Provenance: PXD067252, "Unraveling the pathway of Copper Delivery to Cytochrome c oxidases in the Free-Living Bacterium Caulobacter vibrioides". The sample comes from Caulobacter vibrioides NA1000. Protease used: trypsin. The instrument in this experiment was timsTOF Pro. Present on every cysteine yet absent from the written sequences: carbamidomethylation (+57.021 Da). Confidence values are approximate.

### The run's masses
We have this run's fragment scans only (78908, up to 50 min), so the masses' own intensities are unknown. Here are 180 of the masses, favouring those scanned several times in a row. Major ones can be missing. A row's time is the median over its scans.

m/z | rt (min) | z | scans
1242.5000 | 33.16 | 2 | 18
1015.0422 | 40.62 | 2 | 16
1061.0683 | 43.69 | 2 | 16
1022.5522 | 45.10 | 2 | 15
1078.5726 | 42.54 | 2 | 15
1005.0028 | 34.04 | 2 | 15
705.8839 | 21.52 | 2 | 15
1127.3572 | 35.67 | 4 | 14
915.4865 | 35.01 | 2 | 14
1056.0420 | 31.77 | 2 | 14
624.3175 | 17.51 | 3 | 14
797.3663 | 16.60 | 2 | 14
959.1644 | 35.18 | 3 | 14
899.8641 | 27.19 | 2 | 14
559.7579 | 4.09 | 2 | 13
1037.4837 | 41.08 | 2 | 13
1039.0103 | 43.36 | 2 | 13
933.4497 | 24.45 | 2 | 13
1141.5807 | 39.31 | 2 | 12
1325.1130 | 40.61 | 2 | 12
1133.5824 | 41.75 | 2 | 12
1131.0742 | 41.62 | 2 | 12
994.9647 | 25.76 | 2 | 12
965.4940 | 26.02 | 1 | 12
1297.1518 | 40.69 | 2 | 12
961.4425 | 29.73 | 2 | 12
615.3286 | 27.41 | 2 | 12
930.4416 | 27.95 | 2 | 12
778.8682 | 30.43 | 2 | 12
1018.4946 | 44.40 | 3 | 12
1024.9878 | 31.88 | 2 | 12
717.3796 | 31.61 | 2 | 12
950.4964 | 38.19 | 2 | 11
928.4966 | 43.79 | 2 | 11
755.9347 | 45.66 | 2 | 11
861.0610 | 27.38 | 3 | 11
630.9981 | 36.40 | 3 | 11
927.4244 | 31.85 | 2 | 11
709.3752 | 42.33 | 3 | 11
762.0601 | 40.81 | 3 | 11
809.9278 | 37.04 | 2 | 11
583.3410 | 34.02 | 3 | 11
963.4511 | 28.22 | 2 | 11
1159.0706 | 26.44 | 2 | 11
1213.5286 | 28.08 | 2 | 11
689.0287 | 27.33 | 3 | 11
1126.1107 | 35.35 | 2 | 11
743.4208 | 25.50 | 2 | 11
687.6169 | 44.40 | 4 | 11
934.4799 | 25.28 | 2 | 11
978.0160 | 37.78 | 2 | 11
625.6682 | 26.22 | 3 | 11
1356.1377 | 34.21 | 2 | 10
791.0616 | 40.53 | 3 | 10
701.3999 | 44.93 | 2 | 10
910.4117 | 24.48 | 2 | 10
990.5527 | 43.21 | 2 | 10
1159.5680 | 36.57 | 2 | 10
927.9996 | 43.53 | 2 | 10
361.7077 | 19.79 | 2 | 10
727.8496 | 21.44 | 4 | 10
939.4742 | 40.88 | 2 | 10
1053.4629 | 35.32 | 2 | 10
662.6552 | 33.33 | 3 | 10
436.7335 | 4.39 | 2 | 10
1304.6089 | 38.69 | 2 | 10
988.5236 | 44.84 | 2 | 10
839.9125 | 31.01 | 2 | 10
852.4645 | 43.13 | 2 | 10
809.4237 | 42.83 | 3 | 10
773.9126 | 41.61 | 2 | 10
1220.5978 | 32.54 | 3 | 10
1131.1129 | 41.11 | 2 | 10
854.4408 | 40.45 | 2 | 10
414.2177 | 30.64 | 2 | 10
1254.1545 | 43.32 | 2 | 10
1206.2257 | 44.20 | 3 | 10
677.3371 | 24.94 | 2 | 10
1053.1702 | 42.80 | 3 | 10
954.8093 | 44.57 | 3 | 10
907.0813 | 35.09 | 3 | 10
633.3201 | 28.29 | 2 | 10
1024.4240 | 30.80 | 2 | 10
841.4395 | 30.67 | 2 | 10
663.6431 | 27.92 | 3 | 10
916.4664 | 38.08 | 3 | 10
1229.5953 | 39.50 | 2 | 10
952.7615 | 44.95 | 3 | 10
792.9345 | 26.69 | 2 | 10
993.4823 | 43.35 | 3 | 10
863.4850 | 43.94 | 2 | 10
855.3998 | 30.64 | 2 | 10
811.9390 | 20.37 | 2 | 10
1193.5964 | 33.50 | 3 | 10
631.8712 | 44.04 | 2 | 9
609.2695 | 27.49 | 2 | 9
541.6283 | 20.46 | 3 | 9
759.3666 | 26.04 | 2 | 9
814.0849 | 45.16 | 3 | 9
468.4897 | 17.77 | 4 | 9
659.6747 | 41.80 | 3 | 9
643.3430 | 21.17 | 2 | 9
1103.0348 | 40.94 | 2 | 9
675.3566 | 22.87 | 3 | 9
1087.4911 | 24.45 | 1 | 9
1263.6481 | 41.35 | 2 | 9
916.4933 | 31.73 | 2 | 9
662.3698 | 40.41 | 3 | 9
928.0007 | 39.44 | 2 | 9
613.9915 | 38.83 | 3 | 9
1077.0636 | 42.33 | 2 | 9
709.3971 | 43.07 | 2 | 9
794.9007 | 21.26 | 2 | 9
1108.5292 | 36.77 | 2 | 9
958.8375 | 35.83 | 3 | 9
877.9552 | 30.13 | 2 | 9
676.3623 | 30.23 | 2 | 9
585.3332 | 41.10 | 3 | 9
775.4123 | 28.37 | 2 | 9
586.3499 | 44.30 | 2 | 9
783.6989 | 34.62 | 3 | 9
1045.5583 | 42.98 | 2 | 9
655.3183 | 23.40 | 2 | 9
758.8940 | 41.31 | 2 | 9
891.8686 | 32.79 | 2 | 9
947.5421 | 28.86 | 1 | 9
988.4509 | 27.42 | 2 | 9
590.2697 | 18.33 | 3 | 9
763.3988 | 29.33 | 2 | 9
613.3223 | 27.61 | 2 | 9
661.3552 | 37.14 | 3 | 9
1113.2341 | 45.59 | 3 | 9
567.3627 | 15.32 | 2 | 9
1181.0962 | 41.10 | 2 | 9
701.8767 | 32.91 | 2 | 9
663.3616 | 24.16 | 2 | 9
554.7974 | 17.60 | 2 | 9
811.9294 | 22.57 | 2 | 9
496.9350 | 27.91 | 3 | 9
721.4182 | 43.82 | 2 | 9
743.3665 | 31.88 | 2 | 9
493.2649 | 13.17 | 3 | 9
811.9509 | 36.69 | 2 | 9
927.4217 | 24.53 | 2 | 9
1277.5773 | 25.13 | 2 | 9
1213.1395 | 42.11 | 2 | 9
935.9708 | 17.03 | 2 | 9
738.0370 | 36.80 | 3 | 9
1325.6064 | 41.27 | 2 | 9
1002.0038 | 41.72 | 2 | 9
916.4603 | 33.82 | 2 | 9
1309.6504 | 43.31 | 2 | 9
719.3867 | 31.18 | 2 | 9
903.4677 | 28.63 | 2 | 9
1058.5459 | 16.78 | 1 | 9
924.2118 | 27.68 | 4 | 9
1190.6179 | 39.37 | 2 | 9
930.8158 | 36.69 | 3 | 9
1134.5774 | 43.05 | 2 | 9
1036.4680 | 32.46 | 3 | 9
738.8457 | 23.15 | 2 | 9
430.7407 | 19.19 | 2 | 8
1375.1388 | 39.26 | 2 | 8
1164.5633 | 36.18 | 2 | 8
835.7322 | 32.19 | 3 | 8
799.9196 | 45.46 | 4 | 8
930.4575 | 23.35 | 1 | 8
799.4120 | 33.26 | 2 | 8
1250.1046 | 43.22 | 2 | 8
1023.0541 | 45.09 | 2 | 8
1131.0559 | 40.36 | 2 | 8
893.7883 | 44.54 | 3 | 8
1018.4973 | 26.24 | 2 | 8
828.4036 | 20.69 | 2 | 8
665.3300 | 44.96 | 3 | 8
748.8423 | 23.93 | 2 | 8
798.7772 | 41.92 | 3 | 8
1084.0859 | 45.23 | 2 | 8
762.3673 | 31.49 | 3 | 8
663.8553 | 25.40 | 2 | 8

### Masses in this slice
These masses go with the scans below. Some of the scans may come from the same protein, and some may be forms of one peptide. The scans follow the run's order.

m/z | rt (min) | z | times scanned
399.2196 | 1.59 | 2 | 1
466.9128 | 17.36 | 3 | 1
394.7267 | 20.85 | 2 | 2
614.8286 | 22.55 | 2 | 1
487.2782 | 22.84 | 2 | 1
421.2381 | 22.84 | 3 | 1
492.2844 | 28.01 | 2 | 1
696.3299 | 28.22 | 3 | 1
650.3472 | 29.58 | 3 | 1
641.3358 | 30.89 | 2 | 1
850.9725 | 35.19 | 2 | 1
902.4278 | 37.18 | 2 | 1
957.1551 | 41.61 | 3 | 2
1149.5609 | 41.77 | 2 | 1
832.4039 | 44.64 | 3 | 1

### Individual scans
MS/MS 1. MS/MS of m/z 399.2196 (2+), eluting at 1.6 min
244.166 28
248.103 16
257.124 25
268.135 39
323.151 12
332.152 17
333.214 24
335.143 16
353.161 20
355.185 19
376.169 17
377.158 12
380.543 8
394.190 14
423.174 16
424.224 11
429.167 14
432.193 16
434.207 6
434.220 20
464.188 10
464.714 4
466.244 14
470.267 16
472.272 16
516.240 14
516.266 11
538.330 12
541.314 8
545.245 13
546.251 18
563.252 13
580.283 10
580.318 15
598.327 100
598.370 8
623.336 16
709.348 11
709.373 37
Interpretation: AQGAHSVK [strong, 95%]
Source protein: TolB protein (CCNA_00115, A0A0H3C2S9)
Assignments: 257.124 [b3], 333.214 [y3], 355.185 [y7-NH3^2], 470.267 [y4], 541.314 [y5], 580.318 [y6-H2O], 598.327 [y6], 709.373 [y7-NH3]

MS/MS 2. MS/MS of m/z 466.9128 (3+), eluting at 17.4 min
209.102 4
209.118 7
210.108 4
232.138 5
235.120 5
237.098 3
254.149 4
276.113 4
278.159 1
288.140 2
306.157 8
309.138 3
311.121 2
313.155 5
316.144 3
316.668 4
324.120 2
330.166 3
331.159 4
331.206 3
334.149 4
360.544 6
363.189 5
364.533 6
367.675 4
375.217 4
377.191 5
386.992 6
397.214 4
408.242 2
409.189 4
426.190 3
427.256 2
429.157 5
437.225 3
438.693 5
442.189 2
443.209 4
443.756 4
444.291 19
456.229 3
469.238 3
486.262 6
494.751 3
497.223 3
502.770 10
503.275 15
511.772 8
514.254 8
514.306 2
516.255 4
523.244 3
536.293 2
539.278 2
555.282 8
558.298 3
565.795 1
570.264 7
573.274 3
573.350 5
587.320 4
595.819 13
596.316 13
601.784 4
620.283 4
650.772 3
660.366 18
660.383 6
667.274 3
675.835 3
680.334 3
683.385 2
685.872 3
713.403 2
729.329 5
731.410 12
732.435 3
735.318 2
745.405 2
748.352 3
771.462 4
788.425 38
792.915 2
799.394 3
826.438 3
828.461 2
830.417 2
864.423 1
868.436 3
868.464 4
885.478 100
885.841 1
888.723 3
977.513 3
Interpretation: AHPAHPGASELVGR [very strong, 99%]
Source protein: 2,5-dioxovalerate dehydrogenase (CCNA_02881, A0A0H3CBS0)
Assignments: 209.102 [b2], 232.138 [y2], 235.120 [int(HP)], 278.159 [a3], 288.140 [b3-H2O], 306.157 [b3], 330.166 [int(SEL)], 331.206 [y3], 377.191 [b4], 442.189 [int(PGASE)], 444.291 [y4], 502.770 [y10-H2O^2], 511.772 [y10^2], 514.254 [b5], 595.819 [y12^2], 596.316 [y12^2+i], 660.366 [y6], 713.403 [y7-H2O], 731.410 [y7], 788.425 [y8], 868.464 [y9-NH3], 885.478 [y9]

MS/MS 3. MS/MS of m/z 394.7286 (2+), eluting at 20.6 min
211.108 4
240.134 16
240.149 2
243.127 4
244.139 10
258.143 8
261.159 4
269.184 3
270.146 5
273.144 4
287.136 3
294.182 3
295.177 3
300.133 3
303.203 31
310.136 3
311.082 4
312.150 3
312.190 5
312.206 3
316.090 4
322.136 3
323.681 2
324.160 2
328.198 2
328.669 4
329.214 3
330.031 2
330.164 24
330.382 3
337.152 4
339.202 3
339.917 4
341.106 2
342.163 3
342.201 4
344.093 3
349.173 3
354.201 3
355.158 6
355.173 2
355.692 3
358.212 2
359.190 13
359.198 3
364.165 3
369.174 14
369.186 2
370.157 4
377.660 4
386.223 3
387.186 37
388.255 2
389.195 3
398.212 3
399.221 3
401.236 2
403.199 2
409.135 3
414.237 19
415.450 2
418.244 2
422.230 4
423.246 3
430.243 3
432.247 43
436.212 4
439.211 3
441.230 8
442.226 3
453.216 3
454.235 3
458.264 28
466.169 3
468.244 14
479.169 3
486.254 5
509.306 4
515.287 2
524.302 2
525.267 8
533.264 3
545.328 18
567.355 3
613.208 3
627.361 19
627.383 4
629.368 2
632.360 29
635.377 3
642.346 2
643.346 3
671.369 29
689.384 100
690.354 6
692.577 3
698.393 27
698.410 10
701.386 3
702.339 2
Interpretation: VGSLEVGK [very strong, 99%]
Source protein: a variant or close relative of TolB protein (CCNA_00115, A0A0H3C2S9)
Assignments: 240.134 [int(GSL-H2O)], 258.143 [int(GSL)], 303.203 [y3], 330.164 [int(SLE)], 339.202 [b4-H2O], 342.201 [int(LEV)], 387.186 [int(GSLE)], 399.221 [int(LEVG)], 414.237 [y4-H2O], 432.247 [y4], 458.264 [a5], 468.244 [b5-H2O], 486.254 [b5], 545.328 [y5], 632.360 [y6], 642.346 [b7], 671.369 [y7-H2O], 689.384 [y7]

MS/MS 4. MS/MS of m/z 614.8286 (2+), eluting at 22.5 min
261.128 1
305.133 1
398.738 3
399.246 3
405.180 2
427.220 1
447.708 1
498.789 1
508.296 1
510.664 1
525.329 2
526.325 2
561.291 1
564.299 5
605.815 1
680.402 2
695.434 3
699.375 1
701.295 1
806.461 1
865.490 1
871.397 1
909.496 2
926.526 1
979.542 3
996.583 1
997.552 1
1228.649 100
Interpretation: TMAETGLPRPR [strong, 90%]
Source protein: 2,5-dioxovalerate dehydrogenase (CCNA_02881, A0A0H3CBS0)
Assignments: 398.738 [y7^2], 498.789 [y9^2], 508.296 [y4-NH3], 525.329 [y4], 564.299 [y10^2], 605.815 [parent-H2O^2], 695.434 [y6], 979.542 [y9-NH3], 1228.649 [parent]

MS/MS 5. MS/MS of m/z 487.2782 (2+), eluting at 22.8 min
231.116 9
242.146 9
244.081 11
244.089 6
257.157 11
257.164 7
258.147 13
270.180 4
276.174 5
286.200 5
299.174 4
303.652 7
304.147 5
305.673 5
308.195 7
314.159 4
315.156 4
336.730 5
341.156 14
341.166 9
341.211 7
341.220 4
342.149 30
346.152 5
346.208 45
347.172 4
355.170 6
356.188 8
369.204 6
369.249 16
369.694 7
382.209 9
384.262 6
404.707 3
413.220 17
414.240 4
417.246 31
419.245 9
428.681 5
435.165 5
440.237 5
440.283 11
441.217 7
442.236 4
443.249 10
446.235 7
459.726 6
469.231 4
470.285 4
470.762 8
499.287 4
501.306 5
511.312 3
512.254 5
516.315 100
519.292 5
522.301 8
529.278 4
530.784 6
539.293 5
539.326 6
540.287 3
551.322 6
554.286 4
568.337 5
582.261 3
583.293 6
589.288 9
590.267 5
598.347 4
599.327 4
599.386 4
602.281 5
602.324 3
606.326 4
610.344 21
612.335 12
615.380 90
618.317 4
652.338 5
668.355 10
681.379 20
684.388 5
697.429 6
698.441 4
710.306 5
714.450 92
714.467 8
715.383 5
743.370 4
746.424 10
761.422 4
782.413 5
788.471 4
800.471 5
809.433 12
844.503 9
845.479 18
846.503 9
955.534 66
Interpretation: QMVVVAAQK [very strong, 99%]
Source protein: TolB protein (CCNA_00115, A0A0H3C2S9)
Assignments: 231.116 [int(MV)], 258.147 [y2-NH3], 270.180 [int(VVA)], 308.195 [y6^2], 341.166 [b3-H2O], 341.220 [int(VVAA)], 342.149 [b3-NH3], 346.208 [y3], 369.249 [int(VVVA)], 417.246 [y4], 440.237 [b4-H2O], 441.217 [b4-NH3], 499.287 [y5-NH3], 516.315 [y5], 540.287 [b5-NH3], 610.344 [b6-H2O], 615.380 [y6], 681.379 [b7-H2O], 697.429 [y7-NH3], 714.450 [y7], 809.433 [b8-H2O]

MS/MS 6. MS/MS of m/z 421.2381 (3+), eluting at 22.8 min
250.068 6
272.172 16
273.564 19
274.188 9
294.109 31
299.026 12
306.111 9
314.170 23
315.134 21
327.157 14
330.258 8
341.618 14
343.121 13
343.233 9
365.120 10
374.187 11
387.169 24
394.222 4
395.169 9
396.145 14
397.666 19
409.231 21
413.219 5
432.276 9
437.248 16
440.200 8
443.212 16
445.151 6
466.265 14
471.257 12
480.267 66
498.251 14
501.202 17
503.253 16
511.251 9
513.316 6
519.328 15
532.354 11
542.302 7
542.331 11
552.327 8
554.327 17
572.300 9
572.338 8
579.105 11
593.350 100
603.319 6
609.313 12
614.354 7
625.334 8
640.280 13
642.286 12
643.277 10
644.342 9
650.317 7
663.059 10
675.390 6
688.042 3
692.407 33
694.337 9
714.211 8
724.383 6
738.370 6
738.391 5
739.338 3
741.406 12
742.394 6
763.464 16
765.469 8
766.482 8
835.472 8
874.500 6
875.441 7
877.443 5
Interpretation: LAGEQAVLAHPR [very strong, 99%]
Source protein: dTDP-4-dehydrorhamnose reductase (CCNA_03730, A0A0H3CFS1)
Assignments: 272.172 [y2], 409.231 [y3], 480.267 [y4], 593.350 [y5], 675.390 [y6-NH3], 763.464 [y7], 835.472 [b9-H2O], 874.500 [y8-NH3]

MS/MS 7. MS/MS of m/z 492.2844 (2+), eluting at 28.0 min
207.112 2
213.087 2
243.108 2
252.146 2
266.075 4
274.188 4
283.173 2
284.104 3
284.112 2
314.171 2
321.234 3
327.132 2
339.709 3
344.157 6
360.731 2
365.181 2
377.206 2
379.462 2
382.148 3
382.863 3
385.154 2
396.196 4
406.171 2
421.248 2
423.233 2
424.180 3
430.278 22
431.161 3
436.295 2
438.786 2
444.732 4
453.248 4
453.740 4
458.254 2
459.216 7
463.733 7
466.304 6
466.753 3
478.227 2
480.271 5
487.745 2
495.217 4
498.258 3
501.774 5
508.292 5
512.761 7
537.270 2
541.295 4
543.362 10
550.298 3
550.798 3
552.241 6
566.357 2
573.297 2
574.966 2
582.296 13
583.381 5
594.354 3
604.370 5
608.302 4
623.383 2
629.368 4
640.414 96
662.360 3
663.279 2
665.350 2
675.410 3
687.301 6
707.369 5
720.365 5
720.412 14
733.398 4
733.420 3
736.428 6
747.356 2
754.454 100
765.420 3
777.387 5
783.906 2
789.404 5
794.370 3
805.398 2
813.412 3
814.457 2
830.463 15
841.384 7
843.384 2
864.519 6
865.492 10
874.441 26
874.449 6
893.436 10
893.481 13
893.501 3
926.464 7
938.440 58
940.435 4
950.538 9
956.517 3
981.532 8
Interpretation: TQNPLGVVR [very strong, 99%]
Source protein: 2,5-dioxovalerate dehydrogenase (CCNA_02881, A0A0H3CBS0)
Assignments: 213.087 [b2-NH3], 274.188 [y2], 327.132 [b3-NH3], 344.157 [b3], 424.180 [b4-NH3], 430.278 [y4], 453.248 [int(QNPL)], 466.304 [int(PLGVV)], 537.270 [b5-NH3], 543.362 [y5], 623.383 [y6-NH3], 640.414 [y6], 754.454 [y7], 865.492 [y8-NH3]
Further peaks fit a co-eluting peptide: KIVIEHLDADPEKVTEK, 4+, precursor 491.77. Ions: 377.206 [y3], 583.381 [b5], 604.370 [y5], 830.463 [y7]

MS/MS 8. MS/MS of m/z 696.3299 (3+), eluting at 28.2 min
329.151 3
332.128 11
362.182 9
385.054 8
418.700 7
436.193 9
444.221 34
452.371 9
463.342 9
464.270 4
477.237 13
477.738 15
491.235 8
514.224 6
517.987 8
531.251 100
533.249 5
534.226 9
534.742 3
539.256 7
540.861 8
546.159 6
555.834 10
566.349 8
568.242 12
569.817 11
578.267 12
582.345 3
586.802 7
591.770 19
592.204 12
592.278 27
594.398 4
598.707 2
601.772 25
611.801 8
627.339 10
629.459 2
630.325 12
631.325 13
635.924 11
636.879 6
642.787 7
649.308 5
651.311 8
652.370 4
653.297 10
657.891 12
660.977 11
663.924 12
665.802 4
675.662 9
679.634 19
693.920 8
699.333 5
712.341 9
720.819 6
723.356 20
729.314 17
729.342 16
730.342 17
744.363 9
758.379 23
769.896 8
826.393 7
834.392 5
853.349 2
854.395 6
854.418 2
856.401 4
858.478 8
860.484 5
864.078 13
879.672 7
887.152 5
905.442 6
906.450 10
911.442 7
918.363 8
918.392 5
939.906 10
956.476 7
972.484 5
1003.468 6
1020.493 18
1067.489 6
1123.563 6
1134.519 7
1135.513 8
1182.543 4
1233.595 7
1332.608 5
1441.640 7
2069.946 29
Interpretation: RVHASGDMVNDFQVSPDGR [very strong, 99%]
Source protein: TolB protein (CCNA_00115, A0A0H3C2S9)
Assignments: 329.151 [y3-H2O], 362.182 [b7^2], 418.700 [b8-H2O^2], 444.221 [y4], 464.270 [b4], 477.237 [b9^2], 477.738 [b9^2+i], 514.224 [y5-NH3], 531.251 [y5], 591.770 [b11^2], 592.278 [b11^2+i], 630.325 [y6], 720.819 [b13-NH3^2], 723.356 [b7], 729.342 [b13^2], 758.379 [y7], 854.395 [b8], 905.442 [y8], 1003.468 [y9-NH3], 1020.493 [y9], 1067.489 [b10], 1134.519 [y10], 1135.513 [y10+i], 1182.543 [b11], 1233.595 [y11]

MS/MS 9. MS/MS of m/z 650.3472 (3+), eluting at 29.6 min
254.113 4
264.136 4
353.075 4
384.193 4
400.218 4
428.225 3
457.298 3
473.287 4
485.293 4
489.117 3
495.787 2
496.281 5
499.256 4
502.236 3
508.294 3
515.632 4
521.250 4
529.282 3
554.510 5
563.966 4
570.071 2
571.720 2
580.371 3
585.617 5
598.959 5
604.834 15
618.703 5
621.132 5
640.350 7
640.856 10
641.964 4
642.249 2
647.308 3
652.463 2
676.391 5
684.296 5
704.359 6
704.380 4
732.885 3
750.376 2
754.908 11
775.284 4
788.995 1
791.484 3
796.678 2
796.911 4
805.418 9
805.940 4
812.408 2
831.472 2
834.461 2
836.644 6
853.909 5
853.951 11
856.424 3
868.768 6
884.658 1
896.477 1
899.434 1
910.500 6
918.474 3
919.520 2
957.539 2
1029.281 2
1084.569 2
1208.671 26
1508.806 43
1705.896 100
Interpretation: LEPTTQAAFAEPAPRPPR [very strong, 99%]
Source protein: dTDP-4-dehydrorhamnose reductase (CCNA_03730, A0A0H3CFS1)
Assignments: 495.787 [y9^2], 499.256 [int(PTTQA)], 508.294 [y4-NH3], 604.834 [y11^2], 640.350 [y12^2], 640.856 [y12^2+i], 676.391 [y6-NH3], 704.380 [y13^2], 754.908 [y14^2], 796.911 [y15-NH3^2], 805.418 [y15^2], 812.408 [b8], 853.951 [y16^2], 918.474 [y17^2], 919.520 [y8], 1208.671 [y11], 1508.806 [y14]

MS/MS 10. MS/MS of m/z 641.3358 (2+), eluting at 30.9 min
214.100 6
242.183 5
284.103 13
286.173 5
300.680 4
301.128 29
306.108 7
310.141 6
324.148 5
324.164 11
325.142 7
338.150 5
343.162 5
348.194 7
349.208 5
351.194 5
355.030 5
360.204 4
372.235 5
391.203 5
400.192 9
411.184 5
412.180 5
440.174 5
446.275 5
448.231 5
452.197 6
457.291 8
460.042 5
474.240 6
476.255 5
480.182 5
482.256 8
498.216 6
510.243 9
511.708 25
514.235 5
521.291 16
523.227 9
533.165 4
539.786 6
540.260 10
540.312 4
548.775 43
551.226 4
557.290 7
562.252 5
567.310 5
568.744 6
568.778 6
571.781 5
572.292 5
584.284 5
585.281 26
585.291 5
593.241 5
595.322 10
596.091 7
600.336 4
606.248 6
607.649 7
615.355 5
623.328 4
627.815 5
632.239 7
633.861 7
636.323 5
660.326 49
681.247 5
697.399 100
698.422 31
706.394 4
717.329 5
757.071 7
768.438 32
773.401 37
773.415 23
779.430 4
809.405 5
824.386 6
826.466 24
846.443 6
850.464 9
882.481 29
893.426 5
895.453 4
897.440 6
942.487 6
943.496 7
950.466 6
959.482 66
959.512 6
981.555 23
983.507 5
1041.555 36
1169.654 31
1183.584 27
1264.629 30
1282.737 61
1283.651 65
Interpretation: WNVNAPPGVATR [very strong, 99%]
Source protein: TolB protein (CCNA_00115, A0A0H3C2S9)
Assignments: 284.103 [b2-NH3], 300.680 [y6^2], 301.128 [b2], 349.208 [y7^2], 400.192 [b3], 446.275 [y4], 514.235 [b4], 539.786 [y11-NH3^2], 585.281 [b5], 600.336 [y6], 697.399 [y7], 768.438 [y8], 882.481 [y9], 981.555 [y10]
Further peaks fit a co-eluting peptide: LKVDEPALIER, 2+, precursor 641.87. Ions: 698.422 [y6], 942.487 [y8], 1041.555 [y9], 1169.654 [y10]

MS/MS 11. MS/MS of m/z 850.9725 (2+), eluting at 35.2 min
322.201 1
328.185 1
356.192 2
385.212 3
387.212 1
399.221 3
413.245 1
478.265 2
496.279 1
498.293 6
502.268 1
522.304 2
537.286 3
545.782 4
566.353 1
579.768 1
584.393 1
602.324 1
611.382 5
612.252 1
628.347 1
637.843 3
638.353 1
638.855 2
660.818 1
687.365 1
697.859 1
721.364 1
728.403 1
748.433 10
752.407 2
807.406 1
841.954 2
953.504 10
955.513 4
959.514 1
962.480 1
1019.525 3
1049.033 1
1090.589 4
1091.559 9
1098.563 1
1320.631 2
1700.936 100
Interpretation: VVIDAIHPEVAVAPDR [strong, 90%]
Source protein: TolB protein (CCNA_00115, A0A0H3C2S9)
Assignments: 328.185 [int(VID)], 399.221 [int(VIDA)], 496.279 [int(PEVAV)], 498.293 [b5], 545.782 [y10^2], 602.324 [y11^2], 611.382 [b6], 628.347 [y6], 637.843 [y12^2], 748.433 [b7], 841.954 [parent-H2O^2], 953.504 [y9], 1700.936 [parent]

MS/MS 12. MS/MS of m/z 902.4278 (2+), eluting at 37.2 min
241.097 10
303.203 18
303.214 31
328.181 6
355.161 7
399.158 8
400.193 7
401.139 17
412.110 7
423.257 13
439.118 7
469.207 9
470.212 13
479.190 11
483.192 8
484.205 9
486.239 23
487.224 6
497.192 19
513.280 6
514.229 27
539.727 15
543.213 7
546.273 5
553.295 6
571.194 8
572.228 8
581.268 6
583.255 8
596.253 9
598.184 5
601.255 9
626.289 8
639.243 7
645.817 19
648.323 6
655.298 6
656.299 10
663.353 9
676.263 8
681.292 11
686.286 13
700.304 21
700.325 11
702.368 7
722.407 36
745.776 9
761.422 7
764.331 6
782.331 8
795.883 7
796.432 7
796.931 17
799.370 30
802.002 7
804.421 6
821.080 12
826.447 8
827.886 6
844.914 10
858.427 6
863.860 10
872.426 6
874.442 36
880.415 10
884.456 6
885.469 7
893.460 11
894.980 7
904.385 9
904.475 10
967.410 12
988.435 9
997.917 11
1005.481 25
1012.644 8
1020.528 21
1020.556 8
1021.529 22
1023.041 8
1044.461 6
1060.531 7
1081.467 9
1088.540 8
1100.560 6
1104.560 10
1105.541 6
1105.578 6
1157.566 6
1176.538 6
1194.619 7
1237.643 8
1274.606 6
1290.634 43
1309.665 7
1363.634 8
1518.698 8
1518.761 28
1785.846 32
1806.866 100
Interpretation: GGGDNIWVMNLDGGDKR [strong, 90%]
Source protein: TolB protein (CCNA_00115, A0A0H3C2S9)
Assignments: 303.214 [y2], 401.139 [b5], 497.192 [b6-NH3], 514.229 [b6], 645.817 [y11^2], 700.304 [b7], 702.368 [y12^2], 799.370 [b8], 874.442 [y8], 988.435 [y9-NH3], 1005.481 [y9], 1044.461 [b10], 1104.560 [y10], 1290.634 [y11]

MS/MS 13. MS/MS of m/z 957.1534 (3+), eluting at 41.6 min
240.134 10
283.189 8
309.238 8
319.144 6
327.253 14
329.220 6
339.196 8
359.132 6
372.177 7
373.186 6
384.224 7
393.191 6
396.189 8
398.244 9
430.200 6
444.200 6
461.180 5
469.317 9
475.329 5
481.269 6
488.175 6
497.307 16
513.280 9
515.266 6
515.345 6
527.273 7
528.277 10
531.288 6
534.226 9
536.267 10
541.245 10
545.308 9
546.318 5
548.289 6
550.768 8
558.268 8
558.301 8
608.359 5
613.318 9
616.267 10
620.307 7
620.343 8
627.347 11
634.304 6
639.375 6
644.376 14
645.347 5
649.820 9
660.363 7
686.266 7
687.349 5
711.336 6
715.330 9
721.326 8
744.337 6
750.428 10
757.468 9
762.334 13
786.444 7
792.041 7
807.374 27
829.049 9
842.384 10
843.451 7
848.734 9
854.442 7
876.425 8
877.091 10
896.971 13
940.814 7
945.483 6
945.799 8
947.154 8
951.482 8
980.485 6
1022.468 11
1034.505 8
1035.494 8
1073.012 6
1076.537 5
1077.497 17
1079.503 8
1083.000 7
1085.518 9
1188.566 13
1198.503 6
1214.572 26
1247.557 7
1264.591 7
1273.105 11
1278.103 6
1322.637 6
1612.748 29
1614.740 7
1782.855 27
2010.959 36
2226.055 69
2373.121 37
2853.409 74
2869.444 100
Interpretation: ILVNGFGTGVEVAPAMVHGGPFPSTSDGR [strong, 90%]
Source protein: 2,5-dioxovalerate dehydrogenase (CCNA_02881, A0A0H3CBS0)
Assignments: 240.134 [int(APA)], 384.224 [int(LVNG)], 497.307 [b5], 536.267 [int(PAMVH)], 627.347 [b6-NH3], 644.376 [b6], 848.734 [y26^3], 896.971 [b18^2], 945.483 [b20-NH3^2], 1034.505 [y21^2], 1077.497 [y11], 1612.748 [y16], 1782.855 [y18], 2010.959 [y20], 2226.055 [y23], 2373.121 [y24]

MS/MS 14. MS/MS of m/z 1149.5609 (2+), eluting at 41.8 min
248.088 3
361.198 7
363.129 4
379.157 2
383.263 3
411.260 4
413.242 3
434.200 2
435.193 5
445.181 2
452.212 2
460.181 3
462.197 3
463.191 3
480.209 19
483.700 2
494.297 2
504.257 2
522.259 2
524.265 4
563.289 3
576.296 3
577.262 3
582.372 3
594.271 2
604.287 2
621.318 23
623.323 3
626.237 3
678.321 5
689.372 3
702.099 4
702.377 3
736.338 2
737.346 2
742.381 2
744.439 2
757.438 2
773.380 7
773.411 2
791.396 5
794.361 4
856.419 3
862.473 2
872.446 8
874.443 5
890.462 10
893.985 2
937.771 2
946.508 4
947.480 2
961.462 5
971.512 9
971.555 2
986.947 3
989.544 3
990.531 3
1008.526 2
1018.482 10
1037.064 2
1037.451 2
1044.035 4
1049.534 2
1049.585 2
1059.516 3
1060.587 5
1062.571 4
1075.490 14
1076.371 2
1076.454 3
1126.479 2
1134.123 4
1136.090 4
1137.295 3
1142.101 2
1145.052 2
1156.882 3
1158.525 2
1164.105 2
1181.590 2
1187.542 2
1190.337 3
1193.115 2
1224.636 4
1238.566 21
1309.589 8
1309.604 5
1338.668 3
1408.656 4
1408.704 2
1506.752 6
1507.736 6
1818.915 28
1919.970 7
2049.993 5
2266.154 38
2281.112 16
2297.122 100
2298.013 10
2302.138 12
Interpretation: TNYTPTLVVAYGGPAGDPYWR [very strong, 99%]
Source protein: TolB protein (CCNA_00115, A0A0H3C2S9)
Assignments: 361.198 [y2], 379.157 [b3], 411.260 [int(PTLV)], 413.242 [int(TPTL)], 452.212 [a4], 462.197 [b4-H2O], 463.191 [b4-NH3], 480.209 [b4], 524.265 [y3], 577.262 [b5], 604.287 [y4-NH3], 621.318 [y4], 678.321 [b6], 736.338 [y5], 773.380 [b7-H2O], 791.396 [b7], 862.473 [a8], 872.446 [b8-H2O], 890.462 [b8], 961.462 [y8], 971.512 [b9-H2O], 989.544 [b9], 1018.482 [y9], 1060.587 [b10], 1075.490 [y10], 1238.566 [y11], 1309.589 [y12], 1408.656 [y13], 1507.736 [y14], 1818.915 [y17], 1919.970 [y18]

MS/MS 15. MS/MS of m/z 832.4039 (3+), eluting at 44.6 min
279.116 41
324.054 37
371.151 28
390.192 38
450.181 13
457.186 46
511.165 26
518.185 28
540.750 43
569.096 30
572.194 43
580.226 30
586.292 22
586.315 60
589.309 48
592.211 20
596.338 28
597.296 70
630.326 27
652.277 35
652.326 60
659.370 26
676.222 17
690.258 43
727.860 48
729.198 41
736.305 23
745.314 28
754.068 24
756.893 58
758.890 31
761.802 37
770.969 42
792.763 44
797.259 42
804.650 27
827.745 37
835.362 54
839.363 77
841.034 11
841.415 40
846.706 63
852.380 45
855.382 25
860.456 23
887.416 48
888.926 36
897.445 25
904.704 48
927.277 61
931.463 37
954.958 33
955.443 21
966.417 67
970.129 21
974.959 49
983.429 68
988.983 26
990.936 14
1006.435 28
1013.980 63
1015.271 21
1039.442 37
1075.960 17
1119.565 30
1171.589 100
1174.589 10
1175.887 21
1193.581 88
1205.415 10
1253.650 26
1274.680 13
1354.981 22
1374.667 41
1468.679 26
Interpretation: QNYEAFVMPLMPGTQEVAVDQK [strong, 90%]
Source protein: TolB protein (CCNA_00115, A0A0H3C2S9)
Assignments: 390.192 [y3], 518.185 [b4-NH3], 586.292 [y11^2], 659.370 [y6], 736.305 [b6-NH3], 756.893 [y14^2], 835.362 [b7-NH3], 852.380 [b7], 966.417 [b8-NH3], 983.429 [b8], 1171.589 [y11], 1193.581 [b10]

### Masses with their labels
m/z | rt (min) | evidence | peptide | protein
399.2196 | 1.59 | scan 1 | AQGAHSVK | TolB protein (A0A0H3C2S9)
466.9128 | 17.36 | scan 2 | AHPAHPGASELVGR | 2,5-dioxovalerate dehydrogenase (A0A0H3CBS0)
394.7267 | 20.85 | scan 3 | VGSLEVGK | a variant or close relative of TolB protein (A0A0H3C2S9)
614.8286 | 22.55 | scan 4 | TMAETGLPRPR | 2,5-dioxovalerate dehydrogenase (A0A0H3CBS0)
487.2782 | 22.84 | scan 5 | QMVVVAAQK | TolB protein (A0A0H3C2S9)
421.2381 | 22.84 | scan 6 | LAGEQAVLAHPR | dTDP-4-dehydrorhamnose reductase (A0A0H3CFS1)
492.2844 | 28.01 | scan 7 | TQNPLGVVR | 2,5-dioxovalerate dehydrogenase (A0A0H3CBS0)
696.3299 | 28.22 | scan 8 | RVHASGDMVNDFQVSPDGR | TolB protein (A0A0H3C2S9)
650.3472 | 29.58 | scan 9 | LEPTTQAAFAEPAPRPPR | dTDP-4-dehydrorhamnose reductase (A0A0H3CFS1)
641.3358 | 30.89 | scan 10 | WNVNAPPGVATR | TolB protein (A0A0H3C2S9)
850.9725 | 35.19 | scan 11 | VVIDAIHPEVAVAPDR | TolB protein (A0A0H3C2S9)
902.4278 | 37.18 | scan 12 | GGGDNIWVMNLDGGDKR | TolB protein (A0A0H3C2S9)
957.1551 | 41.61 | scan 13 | ILVNGFGTGVEVAPAMVHGGPFPSTSDGR | 2,5-dioxovalerate dehydrogenase (A0A0H3CBS0)
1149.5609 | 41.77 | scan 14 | TNYTPTLVVAYGGPAGDPYWR | TolB protein (A0A0H3C2S9)
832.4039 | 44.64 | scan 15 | QNYEAFVMPLMPGTQEVAVDQK | TolB protein (A0A0H3C2S9)

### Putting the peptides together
- Scans 1, 3, 5, 8, 10, 11, 12, 14 and 15: 9 peptides of TolB protein (CCNA_00115, A0A0H3C2S9) or of its close relatives.
- Scans 2, 4, 7 and 13: 4 peptides of 2,5-dioxovalerate dehydrogenase (CCNA_02881, A0A0H3CBS0). These scans cover residues 89-99, 186-199, 451-479 and 511-519 of its 528 residues.
- Scans 6 and 9: 2 peptides of dTDP-4-dehydrorhamnose reductase (CCNA_03730, A0A0H3CFS1). These scans cover residues 129-140 and 239-256 of its 293 residues.